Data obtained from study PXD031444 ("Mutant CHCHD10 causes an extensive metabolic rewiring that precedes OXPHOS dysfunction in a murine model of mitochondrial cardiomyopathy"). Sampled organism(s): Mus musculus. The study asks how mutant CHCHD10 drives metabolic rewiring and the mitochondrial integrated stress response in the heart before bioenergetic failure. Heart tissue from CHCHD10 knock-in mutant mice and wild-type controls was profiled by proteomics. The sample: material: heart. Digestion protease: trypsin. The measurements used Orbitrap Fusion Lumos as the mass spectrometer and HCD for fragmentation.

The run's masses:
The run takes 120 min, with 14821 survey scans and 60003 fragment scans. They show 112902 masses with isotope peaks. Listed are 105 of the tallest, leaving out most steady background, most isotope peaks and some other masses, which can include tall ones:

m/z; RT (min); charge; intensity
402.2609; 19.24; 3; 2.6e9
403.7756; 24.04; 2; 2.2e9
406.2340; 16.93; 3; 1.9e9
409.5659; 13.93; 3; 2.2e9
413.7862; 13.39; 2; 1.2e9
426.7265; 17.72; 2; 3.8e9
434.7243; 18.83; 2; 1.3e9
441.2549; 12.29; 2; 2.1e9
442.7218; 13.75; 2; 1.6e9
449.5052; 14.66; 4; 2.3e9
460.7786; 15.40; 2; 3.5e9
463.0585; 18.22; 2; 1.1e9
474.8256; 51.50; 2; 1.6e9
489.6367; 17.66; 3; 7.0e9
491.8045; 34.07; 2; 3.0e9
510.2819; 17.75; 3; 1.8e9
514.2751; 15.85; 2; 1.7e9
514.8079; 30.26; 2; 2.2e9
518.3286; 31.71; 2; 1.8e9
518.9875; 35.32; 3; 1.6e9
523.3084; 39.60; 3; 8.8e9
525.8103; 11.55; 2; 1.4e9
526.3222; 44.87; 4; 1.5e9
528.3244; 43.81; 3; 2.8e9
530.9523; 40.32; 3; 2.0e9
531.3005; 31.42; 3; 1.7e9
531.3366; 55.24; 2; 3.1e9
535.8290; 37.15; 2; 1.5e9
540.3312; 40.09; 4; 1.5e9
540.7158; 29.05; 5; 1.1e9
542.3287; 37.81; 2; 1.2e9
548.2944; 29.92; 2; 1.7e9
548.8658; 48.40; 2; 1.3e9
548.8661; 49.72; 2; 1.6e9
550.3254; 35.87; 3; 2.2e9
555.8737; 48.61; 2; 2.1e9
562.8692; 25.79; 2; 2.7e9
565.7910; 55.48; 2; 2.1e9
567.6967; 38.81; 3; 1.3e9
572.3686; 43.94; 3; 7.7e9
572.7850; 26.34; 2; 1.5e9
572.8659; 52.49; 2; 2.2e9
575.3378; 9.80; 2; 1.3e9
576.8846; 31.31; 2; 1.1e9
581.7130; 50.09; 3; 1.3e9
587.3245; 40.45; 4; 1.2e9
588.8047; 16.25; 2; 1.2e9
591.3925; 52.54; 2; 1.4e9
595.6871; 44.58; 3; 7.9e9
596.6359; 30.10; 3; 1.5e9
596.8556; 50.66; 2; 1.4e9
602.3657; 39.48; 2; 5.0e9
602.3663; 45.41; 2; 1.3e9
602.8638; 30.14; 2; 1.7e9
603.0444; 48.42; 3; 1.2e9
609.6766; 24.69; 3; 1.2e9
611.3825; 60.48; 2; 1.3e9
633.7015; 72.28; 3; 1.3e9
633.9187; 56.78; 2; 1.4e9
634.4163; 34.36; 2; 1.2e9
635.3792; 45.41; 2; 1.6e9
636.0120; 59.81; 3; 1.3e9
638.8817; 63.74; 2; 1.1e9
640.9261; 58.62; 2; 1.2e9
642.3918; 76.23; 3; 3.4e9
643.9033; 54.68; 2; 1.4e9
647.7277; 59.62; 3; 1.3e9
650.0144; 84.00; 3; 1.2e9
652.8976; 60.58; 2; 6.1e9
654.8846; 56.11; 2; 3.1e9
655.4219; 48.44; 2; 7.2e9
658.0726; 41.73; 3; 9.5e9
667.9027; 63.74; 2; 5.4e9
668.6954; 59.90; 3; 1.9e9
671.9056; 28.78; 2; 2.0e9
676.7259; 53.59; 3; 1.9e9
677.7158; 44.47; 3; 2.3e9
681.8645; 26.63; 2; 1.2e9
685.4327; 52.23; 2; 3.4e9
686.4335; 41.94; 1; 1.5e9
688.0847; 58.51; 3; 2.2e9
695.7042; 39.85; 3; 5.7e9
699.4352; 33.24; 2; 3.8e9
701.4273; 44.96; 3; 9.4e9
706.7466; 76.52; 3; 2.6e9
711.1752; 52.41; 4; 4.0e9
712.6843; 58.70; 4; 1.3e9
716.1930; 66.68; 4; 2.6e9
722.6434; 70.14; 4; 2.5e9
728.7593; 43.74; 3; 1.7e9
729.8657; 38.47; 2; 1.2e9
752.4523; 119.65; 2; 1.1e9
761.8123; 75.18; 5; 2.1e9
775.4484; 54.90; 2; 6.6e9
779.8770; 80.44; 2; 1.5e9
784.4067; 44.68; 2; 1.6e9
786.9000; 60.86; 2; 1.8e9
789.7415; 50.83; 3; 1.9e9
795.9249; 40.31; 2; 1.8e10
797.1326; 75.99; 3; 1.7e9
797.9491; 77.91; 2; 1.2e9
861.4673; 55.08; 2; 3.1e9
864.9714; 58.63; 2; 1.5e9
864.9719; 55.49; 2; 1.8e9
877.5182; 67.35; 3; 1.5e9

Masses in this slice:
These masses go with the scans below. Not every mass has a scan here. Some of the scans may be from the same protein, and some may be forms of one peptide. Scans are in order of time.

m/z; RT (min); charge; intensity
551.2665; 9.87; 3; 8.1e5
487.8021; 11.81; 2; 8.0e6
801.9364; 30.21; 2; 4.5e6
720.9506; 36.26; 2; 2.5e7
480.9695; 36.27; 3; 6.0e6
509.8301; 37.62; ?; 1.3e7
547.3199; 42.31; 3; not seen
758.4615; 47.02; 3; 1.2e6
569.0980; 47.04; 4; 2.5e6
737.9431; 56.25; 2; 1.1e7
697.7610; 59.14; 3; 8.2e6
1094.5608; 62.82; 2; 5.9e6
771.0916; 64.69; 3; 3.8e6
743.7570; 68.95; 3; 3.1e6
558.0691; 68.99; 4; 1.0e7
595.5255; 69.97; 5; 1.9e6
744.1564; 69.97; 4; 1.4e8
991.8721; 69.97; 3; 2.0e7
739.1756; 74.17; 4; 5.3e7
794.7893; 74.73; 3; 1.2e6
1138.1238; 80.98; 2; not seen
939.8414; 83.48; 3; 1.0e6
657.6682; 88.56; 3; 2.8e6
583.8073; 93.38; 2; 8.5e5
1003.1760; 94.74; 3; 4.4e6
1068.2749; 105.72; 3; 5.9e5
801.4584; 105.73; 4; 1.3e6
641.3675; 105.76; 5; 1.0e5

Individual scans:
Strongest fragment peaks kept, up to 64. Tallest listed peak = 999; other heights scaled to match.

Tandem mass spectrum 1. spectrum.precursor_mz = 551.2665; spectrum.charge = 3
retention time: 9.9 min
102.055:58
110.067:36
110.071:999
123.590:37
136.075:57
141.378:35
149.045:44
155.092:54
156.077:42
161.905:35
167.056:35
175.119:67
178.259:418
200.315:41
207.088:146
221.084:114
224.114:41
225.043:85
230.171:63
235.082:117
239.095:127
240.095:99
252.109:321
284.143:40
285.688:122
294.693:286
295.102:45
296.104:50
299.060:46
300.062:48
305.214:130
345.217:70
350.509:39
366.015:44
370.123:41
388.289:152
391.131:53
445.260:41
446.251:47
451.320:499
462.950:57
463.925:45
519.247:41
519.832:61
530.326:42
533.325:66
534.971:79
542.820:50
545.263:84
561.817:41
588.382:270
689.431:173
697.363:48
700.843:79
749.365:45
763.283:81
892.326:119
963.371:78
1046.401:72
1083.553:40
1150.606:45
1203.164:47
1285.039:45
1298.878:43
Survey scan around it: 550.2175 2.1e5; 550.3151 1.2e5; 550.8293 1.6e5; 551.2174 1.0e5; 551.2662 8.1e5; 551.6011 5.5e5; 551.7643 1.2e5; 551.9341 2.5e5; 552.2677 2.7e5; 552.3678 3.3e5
Annotation: y1 (451.320), y2 (588.382), y2++ (294.693), y3 (689.431), y3++ (345.217), y5++ (445.260), y9++ (700.843), b2 (252.109), b6 (763.283), b7 (892.326), b8 (963.371), b2-NH3 (235.082), b9-H2O (1046.401), a2 (224.114), p-H2O+++ (545.263), int. TC[Carbamidomethyl]E (391.131), immonium E (102.055), immonium H (110.071), immonium Y (136.075), tag ion (305.214)
Leading candidate: HNSYTC[Carbamidomethyl]EATHK[TMTpro]
Confidence in the match: 99%

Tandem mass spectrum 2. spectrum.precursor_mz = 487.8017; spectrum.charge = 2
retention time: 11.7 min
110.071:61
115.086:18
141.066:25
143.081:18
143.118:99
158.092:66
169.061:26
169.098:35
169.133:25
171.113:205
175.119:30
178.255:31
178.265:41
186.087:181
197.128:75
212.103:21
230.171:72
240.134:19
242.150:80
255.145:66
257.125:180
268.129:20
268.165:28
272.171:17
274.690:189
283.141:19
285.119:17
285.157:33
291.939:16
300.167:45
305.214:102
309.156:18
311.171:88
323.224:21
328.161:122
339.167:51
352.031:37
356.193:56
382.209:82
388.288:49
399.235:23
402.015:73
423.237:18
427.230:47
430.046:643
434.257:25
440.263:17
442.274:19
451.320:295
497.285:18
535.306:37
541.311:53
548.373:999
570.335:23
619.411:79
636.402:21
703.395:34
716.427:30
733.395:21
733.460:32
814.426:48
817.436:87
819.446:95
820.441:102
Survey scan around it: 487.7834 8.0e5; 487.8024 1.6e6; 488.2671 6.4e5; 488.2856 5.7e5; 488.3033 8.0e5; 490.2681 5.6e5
Annotation: y1 (451.320), y2 (548.373), y3 (619.411), y4 (733.460), b2 (171.113), b3 (242.150), b4 (356.193), b5 (427.230), y4-NH3 (716.427), b4-NH3 (339.167), a2 (143.118), a5 (399.235), int. AAN (257.125), int. NAP (283.141), int. AANA (328.161), tag ion (305.214)
Leading candidate: VAANAPK[TMTpro]
Confidence in the match: 95%

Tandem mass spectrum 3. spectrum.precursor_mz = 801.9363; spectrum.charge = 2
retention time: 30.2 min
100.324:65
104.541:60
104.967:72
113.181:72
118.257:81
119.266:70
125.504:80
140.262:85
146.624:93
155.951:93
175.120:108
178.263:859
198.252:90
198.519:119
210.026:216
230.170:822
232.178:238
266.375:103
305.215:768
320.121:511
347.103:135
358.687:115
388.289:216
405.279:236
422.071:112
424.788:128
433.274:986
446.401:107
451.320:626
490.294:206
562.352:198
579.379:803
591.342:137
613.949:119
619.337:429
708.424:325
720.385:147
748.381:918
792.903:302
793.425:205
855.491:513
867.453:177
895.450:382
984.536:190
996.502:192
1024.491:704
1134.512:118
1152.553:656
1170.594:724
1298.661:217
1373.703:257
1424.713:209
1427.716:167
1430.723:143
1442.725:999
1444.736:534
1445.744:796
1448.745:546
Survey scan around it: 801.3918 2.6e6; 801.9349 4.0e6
Annotation: y1 (451.320), y2 (579.379), y3 (708.424), y4 (855.491), y5 (984.536), y7 (1170.594), b1 (433.274), b2 (490.294), b3 (619.337), b4 (748.381), b5 (895.450), b6 (1024.491), b7 (1152.553), y2-NH3 (562.352), a1 (405.279), a3 (591.342), a4 (720.385), a5 (867.453), a6 (996.502), p-NH3++ (793.425), tag ion (305.215)
Leading candidate: [TMTpro]-QGEEFEQK[TMTpro]
Confidence in the match: 99%

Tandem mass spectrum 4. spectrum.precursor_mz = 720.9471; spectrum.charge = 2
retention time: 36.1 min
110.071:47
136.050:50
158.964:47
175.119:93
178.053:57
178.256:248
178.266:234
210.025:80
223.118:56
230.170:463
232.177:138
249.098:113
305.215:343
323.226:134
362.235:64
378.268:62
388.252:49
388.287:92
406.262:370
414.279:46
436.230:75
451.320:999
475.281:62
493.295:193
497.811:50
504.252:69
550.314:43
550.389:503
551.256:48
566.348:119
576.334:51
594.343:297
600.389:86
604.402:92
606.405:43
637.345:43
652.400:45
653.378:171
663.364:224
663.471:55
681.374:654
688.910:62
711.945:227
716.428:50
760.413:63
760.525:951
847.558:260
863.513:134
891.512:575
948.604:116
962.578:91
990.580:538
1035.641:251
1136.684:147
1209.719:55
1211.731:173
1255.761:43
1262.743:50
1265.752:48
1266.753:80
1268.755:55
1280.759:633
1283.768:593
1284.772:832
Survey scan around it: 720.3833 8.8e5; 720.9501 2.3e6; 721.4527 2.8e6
Annotation: y1 (451.320), y2 (550.389), y3 (663.471), y4 (760.525), y5 (847.558), y6 (948.604), y7 (1035.641), b1 (406.262), b2 (493.295), b3 (594.343), b4 (681.374), b6 (891.512), b7 (990.580), b2-H2O (475.281), b3-H2O (576.334), b4-H2O (663.364), b5-H2O (760.413), a1 (378.268), a3 (566.348), a4 (653.378), a6 (863.513), p-H2O++ (711.945), tag ion (305.215)
Leading candidate: [TMTpro]-TSTSPIVK[TMTpro]
Confidence in the match: 90%

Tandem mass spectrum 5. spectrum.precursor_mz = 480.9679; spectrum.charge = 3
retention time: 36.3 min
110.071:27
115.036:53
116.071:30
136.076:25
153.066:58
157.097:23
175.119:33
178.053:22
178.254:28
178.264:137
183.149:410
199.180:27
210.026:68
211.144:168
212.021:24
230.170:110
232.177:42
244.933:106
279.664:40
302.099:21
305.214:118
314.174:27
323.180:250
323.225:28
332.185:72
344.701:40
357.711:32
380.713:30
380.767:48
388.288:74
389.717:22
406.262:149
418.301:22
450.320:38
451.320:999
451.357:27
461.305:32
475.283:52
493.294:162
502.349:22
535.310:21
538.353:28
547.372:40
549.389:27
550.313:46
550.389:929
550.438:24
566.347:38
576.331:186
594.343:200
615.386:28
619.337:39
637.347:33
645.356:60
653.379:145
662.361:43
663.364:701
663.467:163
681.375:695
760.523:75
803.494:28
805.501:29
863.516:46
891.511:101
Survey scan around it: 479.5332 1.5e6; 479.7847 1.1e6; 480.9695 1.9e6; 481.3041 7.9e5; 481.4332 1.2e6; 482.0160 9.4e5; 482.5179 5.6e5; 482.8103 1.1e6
Same neutral mass as scan 4, at another charge and at about the same time. Shared peaks include scan 4's b2, b3, b4, b6, y1, y2, y3 and y4.
Annotation: y1 (451.320), y2 (550.389), y3 (663.467), y4 (760.523), y4++ (380.767), b1 (406.262), b2 (493.294), b3 (594.343), b4 (681.375), b6 (891.511), b2-H2O (475.283), b3-H2O (576.331), b4-H2O (663.364), a3 (566.347), a4 (653.379), a6 (863.516), int. PI-CO (183.149), int. PI (211.144), tag ion (305.214)
Leading candidate: [TMTpro]-TSTSPIVK[TMTpro]
Confidence in the match: 99%

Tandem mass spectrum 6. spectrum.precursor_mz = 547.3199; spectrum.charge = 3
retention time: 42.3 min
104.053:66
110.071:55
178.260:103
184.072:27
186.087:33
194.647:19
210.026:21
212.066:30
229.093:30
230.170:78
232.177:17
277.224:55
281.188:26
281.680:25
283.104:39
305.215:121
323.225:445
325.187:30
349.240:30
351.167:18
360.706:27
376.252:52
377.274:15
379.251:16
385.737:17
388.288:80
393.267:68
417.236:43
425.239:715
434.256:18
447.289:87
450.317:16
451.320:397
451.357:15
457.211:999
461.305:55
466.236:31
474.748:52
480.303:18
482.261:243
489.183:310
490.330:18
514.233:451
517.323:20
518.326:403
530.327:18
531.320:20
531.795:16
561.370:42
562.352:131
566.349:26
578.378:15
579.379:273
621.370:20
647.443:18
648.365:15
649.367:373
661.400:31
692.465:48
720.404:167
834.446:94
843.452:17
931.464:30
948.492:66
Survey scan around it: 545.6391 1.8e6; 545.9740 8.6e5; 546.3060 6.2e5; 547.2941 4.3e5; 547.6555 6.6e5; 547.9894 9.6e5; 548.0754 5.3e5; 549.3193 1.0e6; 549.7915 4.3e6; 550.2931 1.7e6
Annotation: y1 (451.320), y2 (579.379), y3 (692.465), b1 (376.252), b2 (447.289), b3 (518.326), b4 (649.367), b5 (720.404), b6 (834.446), b7 (948.492), y2-H2O (561.370), y2-NH3 (562.352), y2-NH3++ (281.680), b7-NH3 (931.464), a3 (490.330), a4 (621.370), immonium M (104.053), tag ion (305.215)
Leading candidate: [TMTpro]-AAAMANNLQK[TMTpro]
Confidence in the match: 99%

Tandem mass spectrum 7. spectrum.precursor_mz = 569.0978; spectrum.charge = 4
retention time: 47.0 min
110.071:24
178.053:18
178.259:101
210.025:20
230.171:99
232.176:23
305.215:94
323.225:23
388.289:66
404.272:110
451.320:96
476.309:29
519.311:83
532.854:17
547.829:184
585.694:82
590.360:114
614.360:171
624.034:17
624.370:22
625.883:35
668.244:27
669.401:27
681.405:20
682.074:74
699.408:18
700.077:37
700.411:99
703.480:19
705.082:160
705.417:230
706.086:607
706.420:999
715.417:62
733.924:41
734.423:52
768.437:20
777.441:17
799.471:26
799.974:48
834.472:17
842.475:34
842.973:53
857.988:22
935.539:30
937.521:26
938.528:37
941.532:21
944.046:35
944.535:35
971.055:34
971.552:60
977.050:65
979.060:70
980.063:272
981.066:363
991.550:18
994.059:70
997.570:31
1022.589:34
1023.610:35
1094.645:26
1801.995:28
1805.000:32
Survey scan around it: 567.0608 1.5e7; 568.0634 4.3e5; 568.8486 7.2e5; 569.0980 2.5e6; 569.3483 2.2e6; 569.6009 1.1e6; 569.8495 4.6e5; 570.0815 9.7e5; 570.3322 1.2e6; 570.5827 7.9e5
Annotation: y1 (451.320), y4++ (404.272), y6 (1023.610), y7 (1094.645), y7++ (547.829), y10+++ (585.694), y11++ (935.539), y11+++ (624.034), b2 (519.311), b3++ (476.309), b4++ (532.854), b5++ (590.360), b6++ (625.883), b7++ (669.401), b8++ (733.924), b9++ (777.441), y3-NH3 (703.480), b9-H2O++ (768.437), tag ion (305.215), y11+++ iso1 (624.370), b8++ iso1 (734.423)
Leading candidate: [TMTpro]-VDK[TMTpro]LDASESLRK[TMTpro]
Confidence in the match: 99%

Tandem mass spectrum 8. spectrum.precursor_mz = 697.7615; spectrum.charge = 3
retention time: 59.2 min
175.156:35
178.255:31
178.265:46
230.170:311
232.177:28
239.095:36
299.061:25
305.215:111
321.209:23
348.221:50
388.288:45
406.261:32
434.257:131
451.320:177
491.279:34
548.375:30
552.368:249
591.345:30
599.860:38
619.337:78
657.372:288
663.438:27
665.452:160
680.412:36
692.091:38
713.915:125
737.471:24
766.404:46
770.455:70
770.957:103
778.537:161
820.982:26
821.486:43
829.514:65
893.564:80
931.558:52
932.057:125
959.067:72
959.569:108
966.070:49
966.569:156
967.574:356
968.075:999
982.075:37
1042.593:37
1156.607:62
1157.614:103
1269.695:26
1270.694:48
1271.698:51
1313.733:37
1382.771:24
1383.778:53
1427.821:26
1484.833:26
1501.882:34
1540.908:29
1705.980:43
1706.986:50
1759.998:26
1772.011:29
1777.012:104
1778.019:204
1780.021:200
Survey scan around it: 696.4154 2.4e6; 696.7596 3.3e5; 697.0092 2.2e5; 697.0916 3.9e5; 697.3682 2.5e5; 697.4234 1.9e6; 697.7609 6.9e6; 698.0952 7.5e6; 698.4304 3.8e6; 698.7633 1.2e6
Annotation: y1 (451.320), y2 (552.368), y3 (665.452), y4 (778.537), y5 (893.564), y6++ (663.438), y9++ (829.514), b1 (434.257), b2 (491.279), b3 (619.337), b4 (766.404), b5++ (599.860), b6 (1313.733), b6++ (657.372), b7++ (713.915), b8++ (770.455), b9++ (820.982), a1 (406.261), a3 (591.345), p-NH3+++ (692.091), tag ion (305.215), b8++ iso1 (770.957), b9++ iso1 (821.486)
Leading candidate: [TMTpro]-EGQFK[TMTpro]DIITK[TMTpro]
Confidence in the match: 99%

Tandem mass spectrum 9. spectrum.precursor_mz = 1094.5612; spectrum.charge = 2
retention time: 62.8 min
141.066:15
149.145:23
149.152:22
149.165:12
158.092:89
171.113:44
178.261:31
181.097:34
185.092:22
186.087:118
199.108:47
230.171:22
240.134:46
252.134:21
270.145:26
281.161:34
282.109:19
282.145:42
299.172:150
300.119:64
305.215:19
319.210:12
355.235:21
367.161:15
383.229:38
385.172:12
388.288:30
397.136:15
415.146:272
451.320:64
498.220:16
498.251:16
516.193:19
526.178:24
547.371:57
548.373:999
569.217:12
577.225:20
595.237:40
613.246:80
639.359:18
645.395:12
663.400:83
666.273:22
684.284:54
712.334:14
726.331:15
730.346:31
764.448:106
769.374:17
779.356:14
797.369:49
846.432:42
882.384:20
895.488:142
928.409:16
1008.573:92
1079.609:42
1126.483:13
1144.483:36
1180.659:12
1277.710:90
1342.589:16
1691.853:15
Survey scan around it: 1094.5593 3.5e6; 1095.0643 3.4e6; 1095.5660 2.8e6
Annotation: no assignments
Leading candidate: no peptide assigned

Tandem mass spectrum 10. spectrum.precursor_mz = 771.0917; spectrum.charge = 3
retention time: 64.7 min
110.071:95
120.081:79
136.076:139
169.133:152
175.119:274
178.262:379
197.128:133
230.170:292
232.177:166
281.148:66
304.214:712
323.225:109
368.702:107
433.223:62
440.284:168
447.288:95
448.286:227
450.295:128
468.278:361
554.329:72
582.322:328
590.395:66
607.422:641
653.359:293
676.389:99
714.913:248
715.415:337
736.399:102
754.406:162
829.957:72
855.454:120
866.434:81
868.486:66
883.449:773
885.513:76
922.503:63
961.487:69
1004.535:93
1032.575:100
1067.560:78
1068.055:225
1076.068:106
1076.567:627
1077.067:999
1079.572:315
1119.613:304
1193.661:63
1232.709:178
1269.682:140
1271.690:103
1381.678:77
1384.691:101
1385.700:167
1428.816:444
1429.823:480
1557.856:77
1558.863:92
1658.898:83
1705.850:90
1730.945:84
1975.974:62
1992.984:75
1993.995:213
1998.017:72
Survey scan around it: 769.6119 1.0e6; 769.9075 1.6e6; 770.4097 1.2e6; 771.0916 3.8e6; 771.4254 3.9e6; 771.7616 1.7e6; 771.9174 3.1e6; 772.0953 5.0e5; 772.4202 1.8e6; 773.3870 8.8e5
Annotation: y1 (175.119), y2 (607.422), y2++ (304.214), y4 (885.513), y5 (1032.575), y6 (1119.613), y7 (1232.709), y9 (1428.816), y9++ (714.913), y10 (1557.856), y11 (1658.898), y11++ (829.957), y13++ (922.503), b1 (468.278), b2 (582.322), b3 (653.359), b4 (754.406), b5 (883.449), b7 (1079.572), y2-NH3 (590.395), y4-NH3 (868.486), b4-H2O (736.399), a1 (440.284), a2 (554.329), a5 (855.454), int. PV-CO (169.133), int. PV (197.128), immonium F (120.081), immonium Y (136.076), y9++ iso1 (715.415), y9 iso1 (1429.823), y10 iso1 (1558.863)
Leading candidate: [TMTpro]-YNATEPVISFYDK[TMTpro]R
Confidence in the match: 99%

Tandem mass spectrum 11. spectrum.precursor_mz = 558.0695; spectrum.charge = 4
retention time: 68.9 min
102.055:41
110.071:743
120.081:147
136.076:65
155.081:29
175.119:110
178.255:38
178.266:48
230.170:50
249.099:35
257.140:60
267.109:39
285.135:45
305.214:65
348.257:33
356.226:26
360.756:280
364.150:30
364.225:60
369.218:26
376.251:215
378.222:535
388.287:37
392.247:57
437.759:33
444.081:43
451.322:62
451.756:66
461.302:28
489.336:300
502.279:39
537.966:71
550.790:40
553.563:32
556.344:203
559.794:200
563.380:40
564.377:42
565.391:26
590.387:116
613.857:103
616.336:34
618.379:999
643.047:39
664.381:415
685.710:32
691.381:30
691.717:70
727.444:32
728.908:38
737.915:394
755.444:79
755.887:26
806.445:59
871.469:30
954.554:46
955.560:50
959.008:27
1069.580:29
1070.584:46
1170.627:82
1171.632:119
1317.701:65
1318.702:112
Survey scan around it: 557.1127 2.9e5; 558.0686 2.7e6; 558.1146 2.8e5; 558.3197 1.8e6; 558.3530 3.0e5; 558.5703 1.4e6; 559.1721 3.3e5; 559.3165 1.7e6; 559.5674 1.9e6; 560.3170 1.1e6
Annotation: y1 (175.119), y3++ (360.756), y6++ (556.344), y7++ (613.857), y8++ (664.381), y9++ (737.915), y10++ (806.445), y10+++ (537.966), b1 (376.251), b2 (489.336), b3 (618.379), b4 (755.444), b4++ (378.222), b5++ (451.756), b6++ (502.279), b7++ (559.794), b8++ (616.336), y9-H2O++ (728.908), b4-H2O++ (369.218), b7-H2O++ (550.790), a1 (348.257), a3 (590.387), a4 (727.444), p-H2O++++ (553.563), int. EH-H2O (249.099), int. HF-CO (257.140), int. EH (267.109), int. HF (285.135), int. FTD (364.150), immonium E (102.055), immonium H (110.071), immonium F (120.081), immonium Y (136.076), tag ion (305.214)
Leading candidate: [TMTpro]-ALEHFTDLYDIK[TMTpro]R
Confidence in the match: 99%

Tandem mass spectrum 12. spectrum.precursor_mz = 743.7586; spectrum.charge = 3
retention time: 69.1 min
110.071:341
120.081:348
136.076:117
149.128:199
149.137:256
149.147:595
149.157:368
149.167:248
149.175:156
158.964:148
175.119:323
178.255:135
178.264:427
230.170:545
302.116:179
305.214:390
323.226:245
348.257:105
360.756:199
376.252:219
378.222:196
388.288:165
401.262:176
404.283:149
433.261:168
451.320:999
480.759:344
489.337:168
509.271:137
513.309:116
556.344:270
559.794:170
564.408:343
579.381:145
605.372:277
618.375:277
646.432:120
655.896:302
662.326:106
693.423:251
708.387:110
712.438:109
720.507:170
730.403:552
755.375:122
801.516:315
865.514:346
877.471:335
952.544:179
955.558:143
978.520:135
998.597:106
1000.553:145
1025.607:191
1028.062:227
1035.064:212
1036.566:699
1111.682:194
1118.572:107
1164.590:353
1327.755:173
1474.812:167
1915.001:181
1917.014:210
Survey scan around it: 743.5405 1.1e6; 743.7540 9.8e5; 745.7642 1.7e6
Same neutral mass as scan 11, in a different charge state and at about the same time. The peaks in common include that scan's b1, b2, b3, b4++, b7++, y1, y3++ and y6++.
Annotation: y1 (175.119), y3 (720.507), y3++ (360.756), y5 (998.597), y6 (1111.682), y6++ (556.344), y8 (1327.755), y9 (1474.812), b1 (376.252), b2 (489.337), b3 (618.375), b4++ (378.222), b7 (1118.572), b7++ (559.794), b10++ (755.375), a1 (348.257), immonium H (110.071), immonium F (120.081), immonium Y (136.076), tag ion (305.214)
Leading candidate: [TMTpro]-ALEHFTDLYDIK[TMTpro]R
Confidence in the match: 99%

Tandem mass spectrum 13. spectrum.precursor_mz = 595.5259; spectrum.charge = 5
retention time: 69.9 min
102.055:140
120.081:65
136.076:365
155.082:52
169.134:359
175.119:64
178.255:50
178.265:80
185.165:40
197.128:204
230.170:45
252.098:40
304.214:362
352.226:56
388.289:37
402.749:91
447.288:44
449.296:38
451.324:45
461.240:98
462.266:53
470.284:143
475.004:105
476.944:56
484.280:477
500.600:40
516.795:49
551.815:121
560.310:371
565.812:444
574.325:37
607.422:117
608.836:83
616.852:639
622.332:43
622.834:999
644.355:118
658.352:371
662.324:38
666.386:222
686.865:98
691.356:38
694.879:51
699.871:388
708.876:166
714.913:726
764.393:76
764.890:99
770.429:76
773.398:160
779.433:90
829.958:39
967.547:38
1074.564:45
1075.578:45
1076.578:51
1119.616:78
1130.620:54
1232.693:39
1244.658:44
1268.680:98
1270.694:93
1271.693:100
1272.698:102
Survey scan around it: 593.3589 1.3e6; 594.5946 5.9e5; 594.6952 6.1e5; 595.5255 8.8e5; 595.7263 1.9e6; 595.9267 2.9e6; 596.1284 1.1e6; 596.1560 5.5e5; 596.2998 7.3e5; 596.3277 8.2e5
Against scan 10, this peptide measures about 662.34 Da heavier. Shared peaks include scan 10's y1, y2, y2++, y6, y7, y9++ and y11++. Moved by the same mass: scan 10's b1 to 1130.620 (b6 here), b2 to 1244.658 (b7 here).
Annotation: y1 (175.119), y2 (607.422), y2++ (304.214), y5++ (516.795), y6 (1119.616), y6++ (560.310), y7 (1232.693), y7++ (616.852), y8++ (666.386), y9++ (714.913), y9+++ (476.944), y10++ (779.433), y11++ (829.958), b3++ (352.226), b4++ (402.749), b5 (967.547), b5++ (484.280), b6 (1130.620), b6++ (565.812), b7 (1244.658), b7++ (622.834), b8++ (658.352), b9++ (708.876), b10++ (773.398), y10-H2O++ (770.429), b9-H2O++ (699.871), b10-H2O++ (764.393), b10-NH3++ (764.890), int. PV-CO (169.134), int. PV (197.128), immonium E (102.055), immonium F (120.081), immonium Y (136.076)
Leading candidate: [TMTpro]-RLETYYNATEPVISFYDK[TMTpro]R
Confidence in the match: 99%

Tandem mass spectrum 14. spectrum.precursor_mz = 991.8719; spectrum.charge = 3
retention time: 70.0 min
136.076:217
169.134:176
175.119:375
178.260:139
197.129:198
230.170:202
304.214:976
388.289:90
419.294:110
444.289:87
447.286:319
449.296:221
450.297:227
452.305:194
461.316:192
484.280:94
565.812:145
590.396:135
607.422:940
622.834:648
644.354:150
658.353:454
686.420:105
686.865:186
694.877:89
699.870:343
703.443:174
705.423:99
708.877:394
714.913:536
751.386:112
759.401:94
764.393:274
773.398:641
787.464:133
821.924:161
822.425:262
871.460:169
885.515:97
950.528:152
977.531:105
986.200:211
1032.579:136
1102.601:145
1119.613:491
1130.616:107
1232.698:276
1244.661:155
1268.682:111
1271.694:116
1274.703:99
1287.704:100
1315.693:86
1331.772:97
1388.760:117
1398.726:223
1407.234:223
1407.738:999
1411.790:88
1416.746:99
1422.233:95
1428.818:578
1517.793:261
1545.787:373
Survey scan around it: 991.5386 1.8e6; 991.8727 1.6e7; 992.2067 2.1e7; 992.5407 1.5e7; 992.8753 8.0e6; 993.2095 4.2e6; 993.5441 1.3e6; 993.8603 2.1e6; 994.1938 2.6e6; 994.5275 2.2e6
The same neutral mass as scan 13, at another charge and at about the same time. Shared peaks include scan 13's b9++, b10++, y1, y2, y2++, y6, y7 and y9++.
Annotation: y1 (175.119), y2 (607.422), y2++ (304.214), y4 (885.515), y5 (1032.579), y6 (1119.613), y7 (1232.698), y8 (1331.772), y9 (1428.818), y9++ (714.913), b1 (461.316), b3 (703.443), b5++ (484.280), b6 (1130.616), b6++ (565.812), b7 (1244.661), b7++ (622.834), b8 (1315.693), b8++ (658.353), b9 (1416.746), b9++ (708.877), b10 (1545.787), b10++ (773.398), b11++ (821.924), b12++ (871.460), y2-NH3 (590.396), y3-NH3 (705.423), y9-NH3 (1411.790), b3-NH3 (686.420), b4-NH3 (787.464), b5-NH3 (950.528), b9-H2O (1398.726), b9-H2O++ (699.870), b10-H2O++ (764.393), a8 (1287.704), a9 (1388.760), a10 (1517.793), p-NH3+++ (986.200), int. PV-CO (169.134), int. PV (197.129), immonium Y (136.076), b11++ iso1 (822.425)
Leading candidate: [TMTpro]-RLETYYNATEPVISFYDK[TMTpro]R
Confidence in the match: 99%

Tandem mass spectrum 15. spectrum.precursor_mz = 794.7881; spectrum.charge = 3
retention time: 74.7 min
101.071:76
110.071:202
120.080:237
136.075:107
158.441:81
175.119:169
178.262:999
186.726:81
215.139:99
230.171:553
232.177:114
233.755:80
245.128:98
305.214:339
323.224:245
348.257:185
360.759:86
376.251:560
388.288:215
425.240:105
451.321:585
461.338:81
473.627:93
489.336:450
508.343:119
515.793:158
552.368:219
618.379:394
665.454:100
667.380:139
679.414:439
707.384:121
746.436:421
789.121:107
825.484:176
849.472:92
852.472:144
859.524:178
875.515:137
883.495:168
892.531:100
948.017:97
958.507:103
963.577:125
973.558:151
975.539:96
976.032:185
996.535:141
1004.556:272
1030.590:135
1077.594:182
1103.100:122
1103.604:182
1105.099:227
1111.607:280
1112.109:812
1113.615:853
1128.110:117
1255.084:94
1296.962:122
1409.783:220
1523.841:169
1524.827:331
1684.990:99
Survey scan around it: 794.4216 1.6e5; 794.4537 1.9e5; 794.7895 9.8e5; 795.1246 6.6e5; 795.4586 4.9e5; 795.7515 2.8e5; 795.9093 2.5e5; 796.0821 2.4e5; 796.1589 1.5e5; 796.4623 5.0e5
Annotation: y1 (451.321), y3 (679.414), y5 (892.531), y6 (963.577), y10 (1409.783), y11 (1523.841), b1 (376.251), b2 (489.336), b3 (618.379), b4 (746.436), b5 (859.524), b6 (973.558), b7 (1030.590), b13++ (852.472), y5-NH3 (875.515), a1 (348.257), a2 (461.338), p-NH3+++ (789.121), immonium Q (101.071), immonium F (120.080), tag ion (305.214)
Leading candidate: [TMTpro]-ALEQLNGFELAGRPMK[TMTpro]
Confidence in the match: 99%

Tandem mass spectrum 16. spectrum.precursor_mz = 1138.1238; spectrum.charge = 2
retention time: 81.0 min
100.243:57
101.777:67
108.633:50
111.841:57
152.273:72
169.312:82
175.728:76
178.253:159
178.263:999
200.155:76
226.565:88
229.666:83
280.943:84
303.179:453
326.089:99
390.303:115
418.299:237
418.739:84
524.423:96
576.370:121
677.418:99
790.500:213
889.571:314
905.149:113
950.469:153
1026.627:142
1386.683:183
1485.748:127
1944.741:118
Annotation: y3 (303.179), y9 (950.469), y13 (1386.683), y14 (1485.748), b1 (418.299), b3 (576.370), b4 (677.418), b5 (790.500), b6 (889.571), b7 (1026.627), a1 (390.303)
Leading candidate: [TMTpro]-LASTLVHLGEYQAAVDGAR
Confidence in the match: 90%

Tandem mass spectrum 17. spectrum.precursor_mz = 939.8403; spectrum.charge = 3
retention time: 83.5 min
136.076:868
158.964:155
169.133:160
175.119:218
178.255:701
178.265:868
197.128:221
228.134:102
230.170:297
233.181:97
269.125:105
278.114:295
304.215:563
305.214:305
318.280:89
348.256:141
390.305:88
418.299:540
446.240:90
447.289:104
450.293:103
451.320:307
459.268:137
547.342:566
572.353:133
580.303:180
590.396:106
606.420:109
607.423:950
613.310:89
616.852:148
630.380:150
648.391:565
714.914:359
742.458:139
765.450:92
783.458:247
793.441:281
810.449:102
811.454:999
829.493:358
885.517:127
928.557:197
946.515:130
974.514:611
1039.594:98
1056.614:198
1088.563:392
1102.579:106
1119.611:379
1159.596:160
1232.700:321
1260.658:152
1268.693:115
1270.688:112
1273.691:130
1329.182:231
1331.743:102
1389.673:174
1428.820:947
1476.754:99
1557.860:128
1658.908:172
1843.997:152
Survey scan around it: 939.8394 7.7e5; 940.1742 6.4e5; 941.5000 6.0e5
Against scan 13, the neutral mass is about 156.09 Da lighter. Shared peaks include that scan's y1, y2, y2++, y6, y7, y7++ and y9++. Shifted by that mass: that scan's b5 to 811.454 (b4 here), b6 to 974.514 (b5 here), b7 to 1088.563 (b6 here).
Annotation: y1 (175.119), y2 (607.423), y2++ (304.215), y4 (885.517), y6 (1119.611), y7 (1232.700), y7++ (616.852), y9 (1428.820), y9++ (714.914), y10 (1557.860), y11 (1658.908), y13 (1843.997), b1 (418.299), b2 (547.342), b3 (648.391), b4 (811.454), b5 (974.514), b6 (1088.563), b7 (1159.596), y2-NH3 (590.396), y6-NH3 (1102.579), b3-H2O (630.380), b4-H2O (793.441), a1 (390.305), a4 (783.458), a5 (946.515), int. PV-CO (169.133), int. PV (197.128), int. YN (278.114), immonium Y (136.076), tag ion (305.214)
Leading candidate: [TMTpro]-LETYYNATEPVISFYDK[TMTpro]R
Confidence in the match: 99%

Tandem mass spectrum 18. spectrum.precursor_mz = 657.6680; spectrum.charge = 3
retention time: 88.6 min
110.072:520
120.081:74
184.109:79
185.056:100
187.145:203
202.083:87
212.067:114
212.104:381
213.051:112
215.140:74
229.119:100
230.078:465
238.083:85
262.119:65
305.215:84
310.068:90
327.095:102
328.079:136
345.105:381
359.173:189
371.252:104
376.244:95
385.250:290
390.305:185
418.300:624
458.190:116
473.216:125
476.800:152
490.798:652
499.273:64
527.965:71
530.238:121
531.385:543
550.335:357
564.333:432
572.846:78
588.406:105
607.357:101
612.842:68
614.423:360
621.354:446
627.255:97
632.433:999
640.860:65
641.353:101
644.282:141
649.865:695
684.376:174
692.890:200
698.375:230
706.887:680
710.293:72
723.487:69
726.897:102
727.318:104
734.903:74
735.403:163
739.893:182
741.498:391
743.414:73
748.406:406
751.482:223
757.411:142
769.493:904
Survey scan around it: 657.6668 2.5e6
Annotation: no assignments
Leading candidate: not identified

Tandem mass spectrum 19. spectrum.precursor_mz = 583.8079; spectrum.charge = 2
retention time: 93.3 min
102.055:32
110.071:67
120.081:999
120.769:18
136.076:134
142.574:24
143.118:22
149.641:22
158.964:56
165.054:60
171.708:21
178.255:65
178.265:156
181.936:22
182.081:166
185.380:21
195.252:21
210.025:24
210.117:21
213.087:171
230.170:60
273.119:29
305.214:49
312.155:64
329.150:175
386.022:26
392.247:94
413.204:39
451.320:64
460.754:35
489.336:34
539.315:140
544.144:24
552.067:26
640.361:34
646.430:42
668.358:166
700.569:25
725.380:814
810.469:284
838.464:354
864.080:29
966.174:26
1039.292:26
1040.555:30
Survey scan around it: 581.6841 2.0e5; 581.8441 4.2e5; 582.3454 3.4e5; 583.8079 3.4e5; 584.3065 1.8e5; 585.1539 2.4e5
Annotation: y1 (182.081), y2 (329.150), b1 (392.247), b2 (539.315), b3 (668.358), b4 (725.380), b5 (838.464), a3 (640.361), a5 (810.469), immonium E (102.055), immonium F (120.081), immonium Y (136.076), tag ion (305.214)
Leading candidate: [TMTpro]-SFEGLFY
Confidence in the match: 99%

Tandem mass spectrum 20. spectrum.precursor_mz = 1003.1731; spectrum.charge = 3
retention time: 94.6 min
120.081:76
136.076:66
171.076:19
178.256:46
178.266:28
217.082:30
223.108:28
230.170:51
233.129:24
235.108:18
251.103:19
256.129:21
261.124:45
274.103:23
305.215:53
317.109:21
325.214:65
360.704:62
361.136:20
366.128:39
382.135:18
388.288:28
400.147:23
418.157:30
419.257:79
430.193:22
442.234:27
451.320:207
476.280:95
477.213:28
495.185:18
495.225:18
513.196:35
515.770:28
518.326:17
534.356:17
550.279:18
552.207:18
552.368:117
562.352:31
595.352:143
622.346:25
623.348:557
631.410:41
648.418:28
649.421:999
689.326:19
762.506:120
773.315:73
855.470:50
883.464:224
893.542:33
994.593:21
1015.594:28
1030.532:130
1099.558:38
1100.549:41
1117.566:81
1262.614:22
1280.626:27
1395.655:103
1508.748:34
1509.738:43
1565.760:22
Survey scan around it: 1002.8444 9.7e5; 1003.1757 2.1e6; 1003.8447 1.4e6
Annotation: no assignments
Leading candidate: unidentified
Some peaks fit a peptide that may have been co-isolated: [TMTpro]-NGFPYFSYDLGSGDTSTMIPTK[TMTpro], 3+, precursor 1002.84. Ions: y1 (451.320), b2 (476.280), y2 (552.368), b3 (623.348), y3 (649.421), y4 (762.506), b5 (883.464), y5 (893.542), y6 (994.593), b6 (1030.532), b7 (1117.566), b8 (1280.626), b9 (1395.655), b10 (1508.748), b11 (1565.760)

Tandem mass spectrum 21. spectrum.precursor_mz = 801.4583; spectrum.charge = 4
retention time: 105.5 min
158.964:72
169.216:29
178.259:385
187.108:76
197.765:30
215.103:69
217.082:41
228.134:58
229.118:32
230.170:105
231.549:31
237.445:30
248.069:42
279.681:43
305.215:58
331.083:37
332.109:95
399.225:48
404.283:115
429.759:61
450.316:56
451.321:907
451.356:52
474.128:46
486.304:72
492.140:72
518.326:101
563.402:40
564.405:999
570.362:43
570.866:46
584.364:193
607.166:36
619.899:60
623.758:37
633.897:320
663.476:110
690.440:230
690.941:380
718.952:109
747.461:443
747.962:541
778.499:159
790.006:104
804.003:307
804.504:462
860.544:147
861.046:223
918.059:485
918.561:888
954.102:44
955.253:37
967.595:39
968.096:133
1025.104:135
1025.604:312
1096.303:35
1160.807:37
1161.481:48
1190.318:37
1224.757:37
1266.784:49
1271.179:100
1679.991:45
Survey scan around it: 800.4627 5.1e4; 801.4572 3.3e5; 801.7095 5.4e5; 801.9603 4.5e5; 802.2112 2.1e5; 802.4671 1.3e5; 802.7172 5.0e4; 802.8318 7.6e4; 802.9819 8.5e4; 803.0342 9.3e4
Annotation: y1 (451.321), y2 (564.405), y3 (663.476), y4 (778.499), b1 (404.283), b2 (518.326), b5++ (429.759), b6++ (486.304), b8++ (584.364), b9 (1266.784), b9++ (633.897), b10++ (690.440), b11++ (718.952), b12++ (747.461), b13++ (804.003), b14++ (860.544), b15++ (918.059), b16++ (967.595), b17++ (1025.104), int. DV-CO (187.108), int. DV (215.103), int. SE (217.082), int. IGG (228.134), int. LD (229.118), int. C[Carbamidomethyl]S (248.069), int. SED (332.109), int. GLLD (399.225), int. DC[Carbamidomethyl]SE (492.140), tag ion (305.215), b10++ iso1 (690.941), b12++ iso1 (747.962), b13++ iso1 (804.504), b14++ iso1 (861.046), b15++ iso1 (918.561), b17++ iso1 (1025.604)
Leading candidate: [TMTpro]-VNPSRLPVVIGGLLDVDC[Carbamidomethyl]SEDVIK[TMTpro]
Confidence in the match: 99%

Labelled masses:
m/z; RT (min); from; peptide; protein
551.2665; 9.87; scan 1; HNSYTC[Carbamidomethyl]EATHK[TMTpro]; Igk
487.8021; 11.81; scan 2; VAANAPK[TMTpro]; Cltc
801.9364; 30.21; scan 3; [TMTpro]-QGEEFEQK[TMTpro]; Ak1
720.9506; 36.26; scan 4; [TMTpro]-TSTSPIVK[TMTpro]; Igk
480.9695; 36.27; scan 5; [TMTpro]-TSTSPIVK[TMTpro]; Igk
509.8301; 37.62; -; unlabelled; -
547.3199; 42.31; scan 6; [TMTpro]-AAAMANNLQK[TMTpro]; Rbm39
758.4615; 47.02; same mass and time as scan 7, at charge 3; [TMTpro]-VDK[TMTpro]LDASESLRK[TMTpro]; Cltc
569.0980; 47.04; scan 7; [TMTpro]-VDK[TMTpro]LDASESLRK[TMTpro]; Cltc
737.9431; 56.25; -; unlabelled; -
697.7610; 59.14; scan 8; [TMTpro]-EGQFK[TMTpro]DIITK[TMTpro]; Cltc
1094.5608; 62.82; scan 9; unlabelled; -
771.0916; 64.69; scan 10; [TMTpro]-YNATEPVISFYDK[TMTpro]R; Ak1
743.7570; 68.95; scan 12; [TMTpro]-ALEHFTDLYDIK[TMTpro]R; Cltc
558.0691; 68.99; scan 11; [TMTpro]-ALEHFTDLYDIK[TMTpro]R; Cltc
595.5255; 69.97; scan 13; [TMTpro]-RLETYYNATEPVISFYDK[TMTpro]R; Ak1
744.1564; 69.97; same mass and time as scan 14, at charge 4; [TMTpro]-RLETYYNATEPVISFYDK[TMTpro]R; Ak1
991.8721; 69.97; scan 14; [TMTpro]-RLETYYNATEPVISFYDK[TMTpro]R; Ak1
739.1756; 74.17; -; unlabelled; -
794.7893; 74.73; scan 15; [TMTpro]-ALEQLNGFELAGRPMK[TMTpro]; Rbm39
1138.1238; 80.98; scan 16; [TMTpro]-LASTLVHLGEYQAAVDGAR; Cltc
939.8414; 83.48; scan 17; [TMTpro]-LETYYNATEPVISFYDK[TMTpro]R; Ak1
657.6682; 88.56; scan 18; unlabelled; -
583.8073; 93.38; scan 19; [TMTpro]-SFEGLFY; Cltc
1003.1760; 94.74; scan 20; unlabelled; -
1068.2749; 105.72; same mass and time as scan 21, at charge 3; [TMTpro]-VNPSRLPVVIGGLLDVDC[Carbamidomethyl]SEDVIK[TMTpro]; Cltc
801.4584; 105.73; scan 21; [TMTpro]-VNPSRLPVVIGGLLDVDC[Carbamidomethyl]SEDVIK[TMTpro]; Cltc
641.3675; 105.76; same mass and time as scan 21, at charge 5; [TMTpro]-VNPSRLPVVIGGLLDVDC[Carbamidomethyl]SEDVIK[TMTpro]; Cltc

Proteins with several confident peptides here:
- Scans 1, 4 and 5: 2 peptides of Igk protein (Igk, Q58EU8). These scans cover residues 214-232 of its 239 residues.
- Scans 2, 7, 8, 11, 12, 16, 19 and 21: 7 peptides of Clathrin heavy chain 1 (Cltc, Q68FD5). These scans cover residues 383-389, 626-638, 707-713, 807-830, 1227-1245, 1388-1397 and 1610-1621 of its 1675 residues.
- Scans 3, 10, 13, 14 and 17: 4 peptides of Adenylate kinase isoenzyme 1 (Ak1, Q9R0Y5). These scans cover residues 101-108 and 149-167 of its 194 residues.
- Scans 6 and 15: 2 peptides of RNA-binding protein 39 (Rbm39, Q8VH51). These scans cover residues 235-244 and 307-322 of its 530 residues.